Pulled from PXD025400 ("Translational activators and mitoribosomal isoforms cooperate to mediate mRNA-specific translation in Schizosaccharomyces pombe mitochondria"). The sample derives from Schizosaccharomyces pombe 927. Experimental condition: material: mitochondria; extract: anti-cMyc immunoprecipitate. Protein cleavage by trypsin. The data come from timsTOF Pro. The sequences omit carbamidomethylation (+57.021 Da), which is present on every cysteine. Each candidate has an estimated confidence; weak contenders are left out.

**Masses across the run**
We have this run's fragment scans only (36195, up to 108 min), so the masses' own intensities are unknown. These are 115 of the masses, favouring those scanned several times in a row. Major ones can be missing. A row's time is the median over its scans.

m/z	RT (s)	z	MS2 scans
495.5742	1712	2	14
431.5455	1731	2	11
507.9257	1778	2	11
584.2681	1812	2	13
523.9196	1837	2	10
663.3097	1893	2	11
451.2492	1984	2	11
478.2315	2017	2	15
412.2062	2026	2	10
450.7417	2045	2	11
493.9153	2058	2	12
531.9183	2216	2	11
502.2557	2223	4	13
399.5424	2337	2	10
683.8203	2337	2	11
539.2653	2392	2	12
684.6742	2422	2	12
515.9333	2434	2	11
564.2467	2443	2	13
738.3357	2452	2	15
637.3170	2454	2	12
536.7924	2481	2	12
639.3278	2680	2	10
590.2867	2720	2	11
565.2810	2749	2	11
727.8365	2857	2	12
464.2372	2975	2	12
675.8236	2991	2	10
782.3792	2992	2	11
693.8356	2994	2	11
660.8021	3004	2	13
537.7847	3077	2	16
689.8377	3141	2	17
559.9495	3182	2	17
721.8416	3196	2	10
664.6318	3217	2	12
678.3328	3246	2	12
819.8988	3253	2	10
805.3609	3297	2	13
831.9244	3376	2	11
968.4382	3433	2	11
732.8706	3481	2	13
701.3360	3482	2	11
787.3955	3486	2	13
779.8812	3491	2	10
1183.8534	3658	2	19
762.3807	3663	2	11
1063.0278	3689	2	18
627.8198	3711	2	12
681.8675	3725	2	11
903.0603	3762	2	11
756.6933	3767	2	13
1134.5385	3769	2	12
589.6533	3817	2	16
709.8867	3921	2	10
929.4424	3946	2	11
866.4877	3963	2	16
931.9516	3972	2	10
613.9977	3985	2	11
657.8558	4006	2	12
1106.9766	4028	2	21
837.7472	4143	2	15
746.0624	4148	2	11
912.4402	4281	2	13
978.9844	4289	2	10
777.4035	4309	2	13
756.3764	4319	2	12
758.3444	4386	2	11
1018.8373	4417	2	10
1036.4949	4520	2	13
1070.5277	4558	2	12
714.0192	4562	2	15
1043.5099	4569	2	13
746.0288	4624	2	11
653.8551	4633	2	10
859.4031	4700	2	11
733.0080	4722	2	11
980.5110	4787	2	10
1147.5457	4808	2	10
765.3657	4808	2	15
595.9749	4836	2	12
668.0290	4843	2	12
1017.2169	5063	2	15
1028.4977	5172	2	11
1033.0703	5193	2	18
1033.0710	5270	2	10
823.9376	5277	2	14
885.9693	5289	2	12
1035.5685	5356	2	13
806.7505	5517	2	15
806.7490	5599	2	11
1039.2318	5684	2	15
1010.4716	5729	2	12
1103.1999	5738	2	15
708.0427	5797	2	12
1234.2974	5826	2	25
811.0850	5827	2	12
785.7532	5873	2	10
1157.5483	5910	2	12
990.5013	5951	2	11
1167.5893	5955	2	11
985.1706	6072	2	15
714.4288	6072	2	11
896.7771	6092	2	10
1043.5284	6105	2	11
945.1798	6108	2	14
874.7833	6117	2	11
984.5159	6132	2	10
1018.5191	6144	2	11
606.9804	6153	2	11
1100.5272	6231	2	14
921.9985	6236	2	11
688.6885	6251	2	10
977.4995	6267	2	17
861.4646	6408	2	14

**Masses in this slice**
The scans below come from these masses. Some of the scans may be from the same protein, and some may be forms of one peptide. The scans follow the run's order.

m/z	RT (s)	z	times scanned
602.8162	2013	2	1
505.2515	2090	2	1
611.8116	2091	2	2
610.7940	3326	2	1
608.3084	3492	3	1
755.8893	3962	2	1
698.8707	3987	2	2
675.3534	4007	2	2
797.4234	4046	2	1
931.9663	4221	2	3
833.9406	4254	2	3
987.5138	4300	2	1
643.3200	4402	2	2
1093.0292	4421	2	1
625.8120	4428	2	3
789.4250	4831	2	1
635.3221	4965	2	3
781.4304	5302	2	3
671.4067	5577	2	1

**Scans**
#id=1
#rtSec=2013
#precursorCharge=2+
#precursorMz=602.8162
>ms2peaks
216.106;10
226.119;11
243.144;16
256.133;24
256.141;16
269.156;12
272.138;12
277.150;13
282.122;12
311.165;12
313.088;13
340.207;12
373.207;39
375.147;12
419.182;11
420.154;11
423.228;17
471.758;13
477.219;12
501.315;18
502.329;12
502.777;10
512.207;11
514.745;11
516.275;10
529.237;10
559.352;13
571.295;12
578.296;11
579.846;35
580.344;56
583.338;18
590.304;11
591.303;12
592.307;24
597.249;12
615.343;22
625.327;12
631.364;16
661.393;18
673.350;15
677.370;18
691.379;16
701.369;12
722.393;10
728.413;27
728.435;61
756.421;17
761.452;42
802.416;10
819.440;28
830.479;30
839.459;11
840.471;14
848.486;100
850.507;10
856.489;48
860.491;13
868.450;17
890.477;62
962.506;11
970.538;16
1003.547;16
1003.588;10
Peak identities:
  373.207 y3
  615.343 y5
  728.435 y6
  856.489 y7
  1003.547 y8
  477.219 b4
  590.304 b5
  839.459 y7-NH3
Likeliest peptide: SNFQLNKPEK
How sure: 99%
Runners-up: none
Source protein: GPI transamidase component PIG-S homolog (gpi17, Q10351)

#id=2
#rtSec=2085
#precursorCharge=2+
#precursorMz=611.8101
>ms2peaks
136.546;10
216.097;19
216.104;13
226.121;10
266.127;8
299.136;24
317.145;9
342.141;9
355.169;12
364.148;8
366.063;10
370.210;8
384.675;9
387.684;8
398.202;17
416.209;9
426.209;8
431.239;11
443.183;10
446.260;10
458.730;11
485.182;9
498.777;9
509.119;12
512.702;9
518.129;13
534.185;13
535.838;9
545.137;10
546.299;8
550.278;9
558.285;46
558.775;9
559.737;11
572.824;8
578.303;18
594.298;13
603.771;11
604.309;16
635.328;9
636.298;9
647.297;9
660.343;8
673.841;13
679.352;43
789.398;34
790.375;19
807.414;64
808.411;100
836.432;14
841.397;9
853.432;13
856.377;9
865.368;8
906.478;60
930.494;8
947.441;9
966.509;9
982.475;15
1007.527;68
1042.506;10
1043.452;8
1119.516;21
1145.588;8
Peak identities:
  431.239 y3
  578.303 y4
  679.352 y5
  807.414 y6
  906.478 y7
  1007.527 y8
  216.097 b2
  317.145 b3
  416.209 b4
  789.398 y6-H2O
  790.375 y6-NH3
  299.136 b3-H2O
  398.202 b4-H2O
Likeliest peptide: SQTVQTFQQR
How sure: 99%
Runners-up: none
Source protein: Large ribosomal subunit protein bL31m (tam9, G2TRQ8)

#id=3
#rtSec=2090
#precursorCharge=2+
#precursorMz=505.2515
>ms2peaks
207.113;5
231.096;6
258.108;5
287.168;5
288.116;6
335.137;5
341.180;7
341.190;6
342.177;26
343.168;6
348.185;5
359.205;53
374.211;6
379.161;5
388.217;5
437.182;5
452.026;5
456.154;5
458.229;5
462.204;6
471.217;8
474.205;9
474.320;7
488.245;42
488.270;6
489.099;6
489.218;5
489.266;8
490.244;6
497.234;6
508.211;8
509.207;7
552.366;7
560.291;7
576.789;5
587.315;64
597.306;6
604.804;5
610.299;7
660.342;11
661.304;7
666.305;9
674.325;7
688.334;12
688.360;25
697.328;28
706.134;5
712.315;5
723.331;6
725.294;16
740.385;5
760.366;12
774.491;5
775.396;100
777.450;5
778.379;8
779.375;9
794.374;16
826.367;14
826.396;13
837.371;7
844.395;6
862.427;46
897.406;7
Peak identities:
  359.205 y3
  488.245 y4
  587.315 y5
  688.360 y6
  775.396 y7
  862.427 y8
  341.190 y3-H2O
  342.177 y3-NH3
  471.217 y4-NH3
  207.113 a2
Likeliest peptide: FSSTVEPSR
How sure: 99%
Runners-up: none
Source protein: GPI transamidase component PIG-S homolog (gpi17, Q10351)

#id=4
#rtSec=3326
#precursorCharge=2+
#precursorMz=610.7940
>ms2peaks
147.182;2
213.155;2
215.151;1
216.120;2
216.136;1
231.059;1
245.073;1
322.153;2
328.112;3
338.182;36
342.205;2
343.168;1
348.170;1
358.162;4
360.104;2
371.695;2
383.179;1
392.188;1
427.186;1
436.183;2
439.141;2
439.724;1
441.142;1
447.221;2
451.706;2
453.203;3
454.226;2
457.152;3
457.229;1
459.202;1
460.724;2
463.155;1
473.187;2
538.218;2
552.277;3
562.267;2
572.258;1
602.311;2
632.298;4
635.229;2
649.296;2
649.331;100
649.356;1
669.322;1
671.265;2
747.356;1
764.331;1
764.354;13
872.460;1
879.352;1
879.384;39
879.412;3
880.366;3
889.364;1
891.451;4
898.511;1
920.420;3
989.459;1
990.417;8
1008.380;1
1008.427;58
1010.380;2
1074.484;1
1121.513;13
Peak identities:
  338.182 y2
  453.203 y3
  552.277 y4
  649.331 y5
  764.354 y6
  879.384 y7
  1008.427 y8
  1121.513 y9
  342.205 b3
  457.229 b4
  572.258 b5
  436.183 y3-NH3
  632.298 y5-NH3
  990.417 y8-H2O
  231.059 internal DD
  328.112 internal DDP
  358.162 internal LED
  360.104 internal EDD
  427.186 internal DDPV
  473.187 internal LEDD
Likeliest peptide: VLEDDPVDYR
How sure: 99%
Runners-up: none
Source protein: GPI transamidase component PIG-S homolog (gpi17, Q10351)

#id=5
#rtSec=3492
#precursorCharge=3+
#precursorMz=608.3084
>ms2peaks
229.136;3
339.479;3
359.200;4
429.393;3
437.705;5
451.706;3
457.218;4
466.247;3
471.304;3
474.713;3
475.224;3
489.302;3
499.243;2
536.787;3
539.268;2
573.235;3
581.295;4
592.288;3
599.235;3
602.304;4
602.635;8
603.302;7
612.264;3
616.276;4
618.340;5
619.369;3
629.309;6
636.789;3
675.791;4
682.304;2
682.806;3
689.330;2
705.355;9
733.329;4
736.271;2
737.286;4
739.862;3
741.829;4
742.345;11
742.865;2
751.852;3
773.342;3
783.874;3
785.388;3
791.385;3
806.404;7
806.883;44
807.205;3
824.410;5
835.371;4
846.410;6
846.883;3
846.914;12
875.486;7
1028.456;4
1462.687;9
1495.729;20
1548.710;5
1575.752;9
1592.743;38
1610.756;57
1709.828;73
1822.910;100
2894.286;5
Peak identities: -
Likeliest peptide: no peptide assigned

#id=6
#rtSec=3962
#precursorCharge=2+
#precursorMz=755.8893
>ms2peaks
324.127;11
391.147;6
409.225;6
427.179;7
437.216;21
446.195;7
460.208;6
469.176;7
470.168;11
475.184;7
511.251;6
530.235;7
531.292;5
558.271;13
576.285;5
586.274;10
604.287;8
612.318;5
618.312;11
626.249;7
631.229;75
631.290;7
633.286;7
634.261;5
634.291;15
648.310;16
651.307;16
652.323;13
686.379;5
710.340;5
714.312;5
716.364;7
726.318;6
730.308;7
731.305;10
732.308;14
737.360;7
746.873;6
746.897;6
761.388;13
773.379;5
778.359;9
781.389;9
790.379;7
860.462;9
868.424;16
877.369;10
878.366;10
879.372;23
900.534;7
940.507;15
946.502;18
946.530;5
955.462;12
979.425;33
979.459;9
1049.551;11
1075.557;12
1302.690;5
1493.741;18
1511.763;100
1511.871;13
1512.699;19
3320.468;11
Peak identities:
  651.307 y5
  1302.690 y11
  324.127 b3
  437.216 b4
  648.310 b6
  761.388 b7
  860.462 b8
  618.312 b11++
  634.291 y5-NH3
  631.290 b6-NH3
  746.873 precursor-H2O++
Likeliest peptide: HADLPNLVNNFEK
How sure: 99%
Runners-up: none
Source protein: GPI transamidase component PIG-S homolog (gpi17, Q10351)

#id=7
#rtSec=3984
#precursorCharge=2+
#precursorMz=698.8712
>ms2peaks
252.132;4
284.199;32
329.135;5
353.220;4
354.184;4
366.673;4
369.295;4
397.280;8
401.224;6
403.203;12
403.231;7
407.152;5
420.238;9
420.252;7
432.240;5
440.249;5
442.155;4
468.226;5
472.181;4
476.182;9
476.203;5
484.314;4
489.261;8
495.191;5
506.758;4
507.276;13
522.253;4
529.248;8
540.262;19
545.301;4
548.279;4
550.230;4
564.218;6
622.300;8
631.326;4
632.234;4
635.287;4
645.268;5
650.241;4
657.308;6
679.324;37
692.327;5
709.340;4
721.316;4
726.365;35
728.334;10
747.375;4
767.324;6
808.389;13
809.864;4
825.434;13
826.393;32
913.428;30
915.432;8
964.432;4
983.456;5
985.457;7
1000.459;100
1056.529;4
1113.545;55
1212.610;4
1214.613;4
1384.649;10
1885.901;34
Peak identities:
  420.252 y4
  507.276 y5
  622.300 y6
  679.324 y7
  826.393 y8
  913.428 y9
  1000.459 y10
  1113.545 y11
  1212.610 y12
  284.199 b3
  397.280 b4
  484.314 b5
  489.261 y5-H2O
  808.389 y8-H2O
Likeliest peptide: ALVISSFGDSSVSK
How sure: 99%
Runners-up: none
Source protein: Initiation-specific alpha-1,6-mannosyltransferase (och1, Q9UTR6)

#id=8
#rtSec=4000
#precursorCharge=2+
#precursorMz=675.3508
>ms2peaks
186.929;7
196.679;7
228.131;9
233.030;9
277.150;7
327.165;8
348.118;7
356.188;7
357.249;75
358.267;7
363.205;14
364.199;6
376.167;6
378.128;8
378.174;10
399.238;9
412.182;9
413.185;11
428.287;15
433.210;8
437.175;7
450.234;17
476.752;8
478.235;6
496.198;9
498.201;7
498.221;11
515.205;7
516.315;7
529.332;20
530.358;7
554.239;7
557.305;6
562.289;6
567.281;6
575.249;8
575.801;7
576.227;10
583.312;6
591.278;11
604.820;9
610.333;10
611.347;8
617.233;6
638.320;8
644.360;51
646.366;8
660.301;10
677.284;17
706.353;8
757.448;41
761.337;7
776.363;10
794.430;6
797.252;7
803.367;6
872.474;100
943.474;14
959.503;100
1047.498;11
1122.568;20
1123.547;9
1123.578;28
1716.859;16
Peak identities:
  357.249 y3
  428.287 y4
  529.332 y5
  644.360 y6
  757.448 y7
  872.474 y8
  959.503 y9
  1122.568 y10
  228.131 b3
  478.235 b5
  706.353 b7
  638.320 y12-NH3++
  575.249 b6-H2O
  803.367 b8-H2O
  450.234 a5
Likeliest peptide: GGIYSDIDTAPLK
How sure: 99%
Runners-up: none
Source protein: Initiation-specific alpha-1,6-mannosyltransferase (och1, Q9UTR6)

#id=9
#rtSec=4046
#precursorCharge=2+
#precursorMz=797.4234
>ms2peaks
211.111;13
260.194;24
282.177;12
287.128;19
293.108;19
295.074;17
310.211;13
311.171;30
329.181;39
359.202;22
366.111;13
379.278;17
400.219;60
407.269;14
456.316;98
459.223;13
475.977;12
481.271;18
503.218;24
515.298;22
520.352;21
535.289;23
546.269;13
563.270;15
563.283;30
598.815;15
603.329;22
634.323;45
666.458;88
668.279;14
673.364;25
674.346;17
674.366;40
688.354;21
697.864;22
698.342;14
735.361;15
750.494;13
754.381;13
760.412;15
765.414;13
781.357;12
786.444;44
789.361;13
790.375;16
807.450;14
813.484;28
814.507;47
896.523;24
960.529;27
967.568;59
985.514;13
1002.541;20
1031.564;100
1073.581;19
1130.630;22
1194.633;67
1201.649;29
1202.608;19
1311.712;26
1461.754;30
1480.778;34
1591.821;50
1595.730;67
Peak identities:
  260.194 y2
  456.316 y4
  666.458 y6
  813.484 y7
  960.529 y8
  1031.564 y9
  1194.633 y10
  1480.778 y13
  329.181 b3
  400.219 b4
  563.283 b5
  634.323 b6
  781.357 b7
  896.523 y8-CH4SO
  967.568 y9-CH4SO
  1130.630 y10-CH4SO
  311.171 b3-H2O
  535.289 a5
  310.211 internal LPV
  407.269 internal PLPV
  520.352 internal PLPVL
Likeliest peptide: ISQAYAM[+15.9949]M[+15.9949]PLPVLK
How sure: 99%
Runners-up: none
Source protein: Initiation-specific alpha-1,6-mannosyltransferase (och1, Q9UTR6)

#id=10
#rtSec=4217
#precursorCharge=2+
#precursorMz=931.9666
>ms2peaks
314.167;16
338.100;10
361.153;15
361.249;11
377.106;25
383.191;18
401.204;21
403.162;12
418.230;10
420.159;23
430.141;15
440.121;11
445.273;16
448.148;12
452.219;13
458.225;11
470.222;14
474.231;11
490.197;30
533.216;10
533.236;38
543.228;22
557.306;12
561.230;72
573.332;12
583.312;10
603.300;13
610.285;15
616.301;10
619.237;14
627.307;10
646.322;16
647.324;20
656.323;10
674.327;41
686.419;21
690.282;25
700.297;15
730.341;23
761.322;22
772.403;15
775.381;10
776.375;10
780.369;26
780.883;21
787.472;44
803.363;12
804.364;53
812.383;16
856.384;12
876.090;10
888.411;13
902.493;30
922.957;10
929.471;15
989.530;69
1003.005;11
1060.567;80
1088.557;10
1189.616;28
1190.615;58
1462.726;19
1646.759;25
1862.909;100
Peak identities:
  445.273 y4
  573.332 y5
  686.419 y6
  787.472 y7
  902.493 y8
  989.530 y9
  1060.567 y10
  1189.616 y11
  1462.726 y13
  775.381 y14++
  314.167 b3
  401.204 b4
  561.230 b5
  674.327 b6
  803.363 b7
  383.191 b4-H2O
  543.228 b5-H2O
  856.384 b8-H2O
  646.322 a6
  922.957 precursor-H2O++
  361.153 internal SCI
  448.148 internal AESC
  458.225 internal DTLQ
  490.197 internal ESCI
Likeliest peptide: IAESCIEASDTLQNLAK
How sure: 99%
Runners-up: none
Source protein: GPI transamidase component PIG-S homolog (gpi17, Q10351)

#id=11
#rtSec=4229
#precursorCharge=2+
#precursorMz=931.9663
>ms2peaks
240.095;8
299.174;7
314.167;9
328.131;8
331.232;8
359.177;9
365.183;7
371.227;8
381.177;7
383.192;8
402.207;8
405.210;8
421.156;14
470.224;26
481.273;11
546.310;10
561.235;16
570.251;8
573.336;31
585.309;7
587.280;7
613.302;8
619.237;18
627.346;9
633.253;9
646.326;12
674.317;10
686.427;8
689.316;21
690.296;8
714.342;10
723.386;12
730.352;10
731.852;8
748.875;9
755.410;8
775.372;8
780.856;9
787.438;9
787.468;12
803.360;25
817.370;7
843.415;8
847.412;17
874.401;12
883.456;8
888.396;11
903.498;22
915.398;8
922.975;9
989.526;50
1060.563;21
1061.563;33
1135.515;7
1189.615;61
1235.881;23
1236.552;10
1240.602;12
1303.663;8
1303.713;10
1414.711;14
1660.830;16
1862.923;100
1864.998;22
Same precursor as scan 10 and at about the same time. Shared peaks include scan 10's b7, y5, y6, y7, y9, y10, y11 and y14++.
Peak identities:
  331.232 y3
  573.336 y5
  686.427 y6
  787.468 y7
  989.526 y9
  1060.563 y10
  1189.615 y11
  731.852 y13++
  775.372 y14++
  314.167 b3
  561.235 b5
  674.317 b6
  803.360 b7
  874.401 b8
  383.192 b4-H2O
  646.326 a6
  1862.923 precursor
  299.174 internal NLA
Likeliest peptide: IAESCIEASDTLQNLAK
How sure: 99%
Runners-up: none
Source protein: GPI transamidase component PIG-S homolog (gpi17, Q10351)

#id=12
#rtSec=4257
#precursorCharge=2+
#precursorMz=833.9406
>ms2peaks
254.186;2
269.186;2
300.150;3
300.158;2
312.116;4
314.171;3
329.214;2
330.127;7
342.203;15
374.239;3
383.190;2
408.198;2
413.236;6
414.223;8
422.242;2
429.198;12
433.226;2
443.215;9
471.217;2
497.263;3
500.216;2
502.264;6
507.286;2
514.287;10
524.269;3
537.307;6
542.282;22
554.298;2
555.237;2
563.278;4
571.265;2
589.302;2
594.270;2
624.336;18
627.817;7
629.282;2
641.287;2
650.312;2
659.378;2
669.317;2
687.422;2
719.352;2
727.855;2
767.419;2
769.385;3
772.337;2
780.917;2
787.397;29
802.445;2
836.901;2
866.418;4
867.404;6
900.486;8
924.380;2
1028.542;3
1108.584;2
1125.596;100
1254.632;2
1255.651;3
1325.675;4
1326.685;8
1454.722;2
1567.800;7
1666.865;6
Peak identities:
  374.239 y3
  537.307 y4
  624.336 y5
  787.397 y6
  900.486 y7
  1028.542 y8
  1125.596 y9
  1254.632 y10
  627.817 y10++
  1325.675 y11
  1454.722 y12
  727.855 y12++
  1567.800 y13
  342.203 b3
  413.236 b4
  542.282 b5
  769.385 y6-H2O
  1108.584 y9-NH3
  554.298 y9-H2O++
  719.352 y12-NH3++
  524.269 b5-H2O
  514.287 a5
  1666.865 precursor
  314.171 internal LEA
  443.215 internal LEAE
  502.264 internal PQIY
  589.302 internal PQIYS
Likeliest peptide: VLEAEPQIYSYNLK
How sure: 99%
Runners-up: none
Source protein: GPI transamidase component PIG-S homolog (gpi17, Q10351)

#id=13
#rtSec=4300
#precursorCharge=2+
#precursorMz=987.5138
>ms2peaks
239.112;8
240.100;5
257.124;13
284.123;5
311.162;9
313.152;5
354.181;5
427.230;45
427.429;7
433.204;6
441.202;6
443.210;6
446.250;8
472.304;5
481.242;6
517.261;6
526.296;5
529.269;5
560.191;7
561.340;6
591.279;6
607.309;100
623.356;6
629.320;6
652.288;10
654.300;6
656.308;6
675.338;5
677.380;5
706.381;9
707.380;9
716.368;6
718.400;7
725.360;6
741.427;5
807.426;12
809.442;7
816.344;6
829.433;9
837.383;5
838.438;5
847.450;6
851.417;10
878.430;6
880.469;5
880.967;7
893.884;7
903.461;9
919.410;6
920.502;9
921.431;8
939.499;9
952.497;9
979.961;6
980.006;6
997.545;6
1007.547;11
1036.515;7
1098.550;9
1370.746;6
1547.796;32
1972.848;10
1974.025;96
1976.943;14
Peak identities: -
Likeliest peptide: none found

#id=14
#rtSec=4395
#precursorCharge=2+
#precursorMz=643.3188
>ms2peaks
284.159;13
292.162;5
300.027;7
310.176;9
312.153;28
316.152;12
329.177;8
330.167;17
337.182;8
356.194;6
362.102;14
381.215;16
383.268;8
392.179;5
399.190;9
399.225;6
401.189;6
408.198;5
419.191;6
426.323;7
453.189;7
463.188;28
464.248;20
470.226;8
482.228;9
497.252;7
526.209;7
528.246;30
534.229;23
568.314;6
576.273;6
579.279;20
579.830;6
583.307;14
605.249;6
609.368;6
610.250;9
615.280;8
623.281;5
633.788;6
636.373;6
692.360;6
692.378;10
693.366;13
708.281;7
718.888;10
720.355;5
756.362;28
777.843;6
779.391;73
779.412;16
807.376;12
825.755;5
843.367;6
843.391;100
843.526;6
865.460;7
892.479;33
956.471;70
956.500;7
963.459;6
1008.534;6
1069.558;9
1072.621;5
Peak identities:
  310.176 y2
  381.215 y3
  528.246 y4
  756.362 y6
  843.391 y7
  956.471 y8
  1069.558 y9
  330.167 b3
  464.248 y4-CH4SO
  579.279 y5-CH4SO
  692.360 y6-CH4SO
  779.391 y7-CH4SO
  892.479 y8-CH4SO
  470.226 y8-NH3++
  312.153 b3-H2O
  316.152 internal SLD
  463.188 internal SLDM[+15.9949]
Likeliest peptide: DTLLSLDM[+15.9949]AYK
How sure: 99%
Runners-up: none
Source protein: GPI transamidase component PIG-S homolog (gpi17, Q10351)

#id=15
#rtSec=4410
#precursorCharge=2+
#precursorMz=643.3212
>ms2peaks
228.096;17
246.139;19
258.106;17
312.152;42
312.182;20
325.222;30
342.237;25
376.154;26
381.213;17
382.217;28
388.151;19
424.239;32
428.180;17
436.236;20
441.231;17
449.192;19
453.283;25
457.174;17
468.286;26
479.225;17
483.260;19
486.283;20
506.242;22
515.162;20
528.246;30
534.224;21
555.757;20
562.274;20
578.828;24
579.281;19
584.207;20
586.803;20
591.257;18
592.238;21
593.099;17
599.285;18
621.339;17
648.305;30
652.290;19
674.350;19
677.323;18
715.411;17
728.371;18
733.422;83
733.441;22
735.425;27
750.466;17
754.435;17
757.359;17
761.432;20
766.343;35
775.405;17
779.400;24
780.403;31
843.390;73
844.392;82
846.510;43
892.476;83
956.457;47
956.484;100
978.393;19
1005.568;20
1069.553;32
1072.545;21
Same precursor as scan 14 and at about the same time. Shared peaks include that scan's y3, y4, y7, y8 and y9.
Peak identities:
  381.213 y3
  528.246 y4
  843.390 y7
  956.484 y8
  1069.553 y9
  892.476 y8-CH4SO
  312.152 b3-H2O
Likeliest peptide: DTLLSLDM[+15.9949]AYK
How sure: 99%
Runners-up: none
Source protein: GPI transamidase component PIG-S homolog (gpi17, Q10351)

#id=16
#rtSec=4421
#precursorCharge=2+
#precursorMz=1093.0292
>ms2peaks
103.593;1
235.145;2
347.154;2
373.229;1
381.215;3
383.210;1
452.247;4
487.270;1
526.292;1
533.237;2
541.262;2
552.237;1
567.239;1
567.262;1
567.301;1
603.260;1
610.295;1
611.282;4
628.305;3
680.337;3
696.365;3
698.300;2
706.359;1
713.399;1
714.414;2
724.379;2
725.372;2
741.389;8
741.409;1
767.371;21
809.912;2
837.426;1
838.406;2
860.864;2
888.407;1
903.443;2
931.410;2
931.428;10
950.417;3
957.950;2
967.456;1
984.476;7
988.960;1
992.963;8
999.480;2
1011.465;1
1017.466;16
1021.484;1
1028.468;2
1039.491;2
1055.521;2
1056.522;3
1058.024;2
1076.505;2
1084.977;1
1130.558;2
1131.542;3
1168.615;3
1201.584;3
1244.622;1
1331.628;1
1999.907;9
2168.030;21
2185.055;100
Peak identities:
  381.215 y3
  452.247 y4
  680.337 y6
  767.371 y7
  1017.466 y9
  1130.558 y10
  1201.584 y11
  628.305 b6
  741.389 b7
  984.476 b9
  1055.521 b10
  610.295 b6-H2O
  611.282 b6-NH3
  837.426 b8-H2O
  838.406 b8-NH3
  967.456 b9-NH3
  713.399 a7
  2185.055 precursor
Likeliest peptide: ALSQNNLNEALSYSNNAFSK
How sure: 90%
Runners-up: none
Source protein: GPI transamidase component PIG-S homolog (gpi17, Q10351)

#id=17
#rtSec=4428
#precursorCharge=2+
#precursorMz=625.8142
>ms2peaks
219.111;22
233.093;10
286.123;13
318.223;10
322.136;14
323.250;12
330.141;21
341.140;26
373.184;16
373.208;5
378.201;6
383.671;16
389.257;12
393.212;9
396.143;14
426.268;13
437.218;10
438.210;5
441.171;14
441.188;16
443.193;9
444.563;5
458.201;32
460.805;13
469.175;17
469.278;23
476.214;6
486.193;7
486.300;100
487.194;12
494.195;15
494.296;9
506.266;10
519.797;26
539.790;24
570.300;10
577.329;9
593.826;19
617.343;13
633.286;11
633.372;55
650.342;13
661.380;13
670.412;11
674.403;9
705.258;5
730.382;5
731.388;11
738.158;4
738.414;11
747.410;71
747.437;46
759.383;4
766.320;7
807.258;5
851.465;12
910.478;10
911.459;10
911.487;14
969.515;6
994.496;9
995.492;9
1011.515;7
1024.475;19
Peak identities:
  389.257 y3
  486.300 y4
  633.372 y5
  747.410 y6
  910.478 y7
  1011.515 y8
  506.266 y8++
  570.300 y9++
  341.140 b3
  469.278 y4-NH3
  730.382 y6-NH3
  994.496 y8-NH3
  486.193 b4-H2O
  995.492 y8-NH3 iso1
Likeliest peptide: [-17.0265]-QQTYNFPTIR
How sure: 99%
Runners-up: none
Source protein: Mitochondrial ornithine transporter 1 (ort1, O59674)

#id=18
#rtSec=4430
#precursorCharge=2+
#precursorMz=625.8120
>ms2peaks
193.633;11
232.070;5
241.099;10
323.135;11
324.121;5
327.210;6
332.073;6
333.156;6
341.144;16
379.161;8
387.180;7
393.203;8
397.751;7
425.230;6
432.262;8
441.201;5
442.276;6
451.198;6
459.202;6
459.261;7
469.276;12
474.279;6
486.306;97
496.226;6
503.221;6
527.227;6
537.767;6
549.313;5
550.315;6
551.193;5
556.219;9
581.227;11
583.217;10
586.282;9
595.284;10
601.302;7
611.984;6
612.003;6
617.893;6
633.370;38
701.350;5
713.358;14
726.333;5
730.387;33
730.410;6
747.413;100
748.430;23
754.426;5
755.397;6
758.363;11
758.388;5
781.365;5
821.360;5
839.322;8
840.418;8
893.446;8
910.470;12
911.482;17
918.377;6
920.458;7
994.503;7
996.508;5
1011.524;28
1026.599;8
Same precursor as scan 17 and at about the same time. Recurring here: that scan's b3, y4, y5, y6, y7 and y8.
Peak identities:
  486.306 y4
  633.370 y5
  747.413 y6
  910.470 y7
  1011.524 y8
  341.144 b3
  469.276 y4-NH3
  730.387 y6-NH3
  893.446 y7-NH3
  994.503 y8-NH3
  323.135 b3-H2O
  324.121 b3-NH3
  379.161 internal TYN
  459.261 internal FPTI
Likeliest peptide: [-17.0265]-QQTYNFPTIR
How sure: 99%
Runners-up: none
Source protein: Mitochondrial ornithine transporter 1 (ort1, O59674)

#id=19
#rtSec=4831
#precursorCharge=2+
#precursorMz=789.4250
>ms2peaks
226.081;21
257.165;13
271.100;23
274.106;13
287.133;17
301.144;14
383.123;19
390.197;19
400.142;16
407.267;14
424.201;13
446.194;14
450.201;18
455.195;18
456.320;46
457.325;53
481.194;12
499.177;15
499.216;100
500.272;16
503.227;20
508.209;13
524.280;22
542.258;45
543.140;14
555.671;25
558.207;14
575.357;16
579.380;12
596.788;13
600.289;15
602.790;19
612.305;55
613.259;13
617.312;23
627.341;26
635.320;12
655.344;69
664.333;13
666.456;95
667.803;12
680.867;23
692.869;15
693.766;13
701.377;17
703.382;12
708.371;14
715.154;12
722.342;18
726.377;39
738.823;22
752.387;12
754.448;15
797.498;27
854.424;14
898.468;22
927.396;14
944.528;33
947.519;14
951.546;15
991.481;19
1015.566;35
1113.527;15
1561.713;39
Compared with scan 9, the neutral mass is about 16.00 Da lighter. Recurring here: scan 9's y4 and y6. Moved by the same mass: scan 9's y7 to 797.498, y8 to 944.528, y9 to 1015.566.
Peak identities:
  456.320 y4
  666.456 y6
  797.498 y7
  944.528 y8
  1015.566 y9
Likeliest peptide: ISQAYAM[+15.9949]MPLPVLK
How sure: 90%
Runners-up: none
Source protein: Initiation-specific alpha-1,6-mannosyltransferase (och1, Q9UTR6)

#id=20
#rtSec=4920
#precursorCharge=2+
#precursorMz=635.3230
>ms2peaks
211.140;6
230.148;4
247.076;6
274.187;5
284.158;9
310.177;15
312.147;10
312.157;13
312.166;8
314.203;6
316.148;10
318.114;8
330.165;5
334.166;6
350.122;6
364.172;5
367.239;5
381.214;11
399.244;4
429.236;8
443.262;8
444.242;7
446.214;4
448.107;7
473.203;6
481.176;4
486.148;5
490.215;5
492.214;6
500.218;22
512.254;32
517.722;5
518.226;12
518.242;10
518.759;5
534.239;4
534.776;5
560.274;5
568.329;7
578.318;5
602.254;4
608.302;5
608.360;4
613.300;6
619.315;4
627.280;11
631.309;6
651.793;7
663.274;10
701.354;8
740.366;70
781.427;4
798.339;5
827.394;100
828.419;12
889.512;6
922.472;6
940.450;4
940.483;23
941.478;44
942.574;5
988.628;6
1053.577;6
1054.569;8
Compared with scan 14, the neutral mass is about 15.99 Da lighter. Recurring here: that scan's b3, y2 and y3. Shifted by that mass: that scan's y4 to 512.254, y6 to 740.366, y7 to 827.394, y8 to 940.483, y9 to 1053.577.
Peak identities:
  310.177 y2
  381.214 y3
  512.254 y4
  627.280 y5
  740.366 y6
  827.394 y7
  940.483 y8
  1053.577 y9
  330.165 b3
  922.472 y8-H2O
  312.157 b3-H2O
  247.076 internal DM
  318.114 internal DMA
  429.236 internal LSLD
  481.176 internal DMAY
Likeliest peptide: DTLLSLDMAYK
How sure: 99%
Runners-up: none
Source protein: GPI transamidase component PIG-S homolog (gpi17, Q10351)

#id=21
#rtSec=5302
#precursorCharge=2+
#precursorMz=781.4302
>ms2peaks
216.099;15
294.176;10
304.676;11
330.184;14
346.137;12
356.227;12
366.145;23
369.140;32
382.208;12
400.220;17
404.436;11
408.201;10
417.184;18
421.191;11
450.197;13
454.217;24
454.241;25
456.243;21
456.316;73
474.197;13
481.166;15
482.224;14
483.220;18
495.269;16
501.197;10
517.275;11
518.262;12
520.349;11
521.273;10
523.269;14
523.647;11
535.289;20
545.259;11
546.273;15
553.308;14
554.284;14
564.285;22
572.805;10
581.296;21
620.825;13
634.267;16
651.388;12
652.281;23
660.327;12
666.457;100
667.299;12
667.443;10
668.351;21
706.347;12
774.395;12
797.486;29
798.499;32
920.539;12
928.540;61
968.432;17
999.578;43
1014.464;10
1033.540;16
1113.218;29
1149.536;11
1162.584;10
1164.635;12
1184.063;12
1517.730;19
Against scan 19, this peptide measures about 15.99 Da lighter. The peaks in common include that scan's y4, y6 and y7. Moved by the same mass: that scan's y8 to 928.540, y9 to 999.578.
Peak identities:
  456.316 y4
  666.457 y6
  797.486 y7
  928.540 y8
  999.578 y9
  400.220 b4
  382.208 b4-H2O
  450.197 internal SQAY
  520.349 internal PLPVL
Likeliest peptide: ISQAYAMMPLPVLK
How sure: 90%
Runners-up: none
Source protein: Initiation-specific alpha-1,6-mannosyltransferase (och1, Q9UTR6)

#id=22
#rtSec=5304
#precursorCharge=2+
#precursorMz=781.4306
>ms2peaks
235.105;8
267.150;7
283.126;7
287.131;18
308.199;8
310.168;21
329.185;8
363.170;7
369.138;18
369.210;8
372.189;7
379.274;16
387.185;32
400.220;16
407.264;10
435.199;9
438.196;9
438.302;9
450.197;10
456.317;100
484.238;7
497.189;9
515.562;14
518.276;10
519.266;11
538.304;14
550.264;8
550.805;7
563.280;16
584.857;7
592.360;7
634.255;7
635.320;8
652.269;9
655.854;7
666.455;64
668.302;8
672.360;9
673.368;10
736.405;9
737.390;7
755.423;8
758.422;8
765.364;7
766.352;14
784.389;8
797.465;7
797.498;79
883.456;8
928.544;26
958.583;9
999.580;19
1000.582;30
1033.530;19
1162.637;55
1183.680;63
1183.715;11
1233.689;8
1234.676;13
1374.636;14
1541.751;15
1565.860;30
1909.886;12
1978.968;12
Same precursor as scan 21 and at about the same time. Shared peaks include scan 21's b4, y4, y6, y7, y8 and y9.
Peak identities:
  456.317 y4
  666.455 y6
  797.498 y7
  928.544 y8
  999.580 y9
  1162.637 y10
  1233.689 y11
  329.185 b3
  400.220 b4
  563.280 b5
  765.364 b7
  308.199 internal PLP
  363.170 internal QAY
  407.264 internal PLPV
  450.197 internal SQAY
  497.189 internal YAMM
Likeliest peptide: ISQAYAMMPLPVLK
How sure: 99%
Runners-up: none
Source protein: Initiation-specific alpha-1,6-mannosyltransferase (och1, Q9UTR6)

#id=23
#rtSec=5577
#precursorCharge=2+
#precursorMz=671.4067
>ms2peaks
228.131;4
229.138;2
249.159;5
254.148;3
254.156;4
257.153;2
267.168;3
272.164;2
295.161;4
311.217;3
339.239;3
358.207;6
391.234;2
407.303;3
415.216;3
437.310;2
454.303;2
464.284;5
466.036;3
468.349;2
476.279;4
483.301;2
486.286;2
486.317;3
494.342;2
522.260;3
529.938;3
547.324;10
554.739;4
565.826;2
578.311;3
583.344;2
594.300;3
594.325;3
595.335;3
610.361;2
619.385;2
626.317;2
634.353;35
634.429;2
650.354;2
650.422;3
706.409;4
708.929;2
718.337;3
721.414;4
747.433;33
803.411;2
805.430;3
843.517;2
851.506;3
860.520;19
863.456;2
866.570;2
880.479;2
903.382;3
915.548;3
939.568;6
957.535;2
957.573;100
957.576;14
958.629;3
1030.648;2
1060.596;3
Peak identities:
  476.279 y4
  547.324 y5
  634.353 y6
  747.433 y7
  860.520 y8
  957.573 y9
  272.164 b3
  358.207 y3-NH3
  939.568 y9-H2O
  254.148 b3-H2O
  464.284 b5-H2O
  437.310 internal LPLI
  583.344 internal PLISAT
Likeliest peptide: GLTLPLISATLSR
How sure: 99%
Runners-up: none
Source protein: Mitochondrial ornithine transporter 1 (ort1, O59674)

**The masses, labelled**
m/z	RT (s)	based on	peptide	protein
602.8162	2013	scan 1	SNFQLNKPEK	gpi17
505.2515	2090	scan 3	FSSTVEPSR	gpi17
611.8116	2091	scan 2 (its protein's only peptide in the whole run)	SQTVQTFQQR	tam9 (rests on one peptide)
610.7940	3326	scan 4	VLEDDPVDYR	gpi17
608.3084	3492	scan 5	no label	-
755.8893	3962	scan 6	HADLPNLVNNFEK	gpi17
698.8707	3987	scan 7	ALVISSFGDSSVSK	och1
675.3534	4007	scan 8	GGIYSDIDTAPLK	och1
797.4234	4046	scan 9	ISQAYAM[+15.9949]M[+15.9949]PLPVLK	och1
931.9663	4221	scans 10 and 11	IAESCIEASDTLQNLAK	gpi17
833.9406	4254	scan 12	VLEAEPQIYSYNLK	gpi17
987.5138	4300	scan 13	no label	-
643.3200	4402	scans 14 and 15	DTLLSLDM[+15.9949]AYK	gpi17
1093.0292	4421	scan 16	ALSQNNLNEALSYSNNAFSK	gpi17
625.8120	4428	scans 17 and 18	[-17.0265]-QQTYNFPTIR	ort1
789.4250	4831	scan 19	ISQAYAM[+15.9949]MPLPVLK	och1
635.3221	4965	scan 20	DTLLSLDMAYK	gpi17
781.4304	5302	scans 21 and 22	ISQAYAMMPLPVLK	och1
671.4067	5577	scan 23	GLTLPLISATLSR	ort1

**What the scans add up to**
- Scans 1, 3, 4, 6, 10, 11, 12, 14, 15, 16 and 20: 8 peptides of GPI transamidase component PIG-S homolog (gpi17, Q10351). These scans cover residues 60-69, 140-163, 219-227, 307-319, 425-441 and 461-491 of its 554 residues.
- Scans 7, 8, 9, 19, 21 and 22: 3 peptides of Initiation-specific alpha-1,6-mannosyltransferase (och1, Q9UTR6). These scans cover residues 184-211 and 224-236 of its 396 residues.
- Scans 17, 18 and 23: 2 peptides of Mitochondrial ornithine transporter 1 (ort1, O59674). These scans cover residues 45-54 and 72-84 of its 297 residues.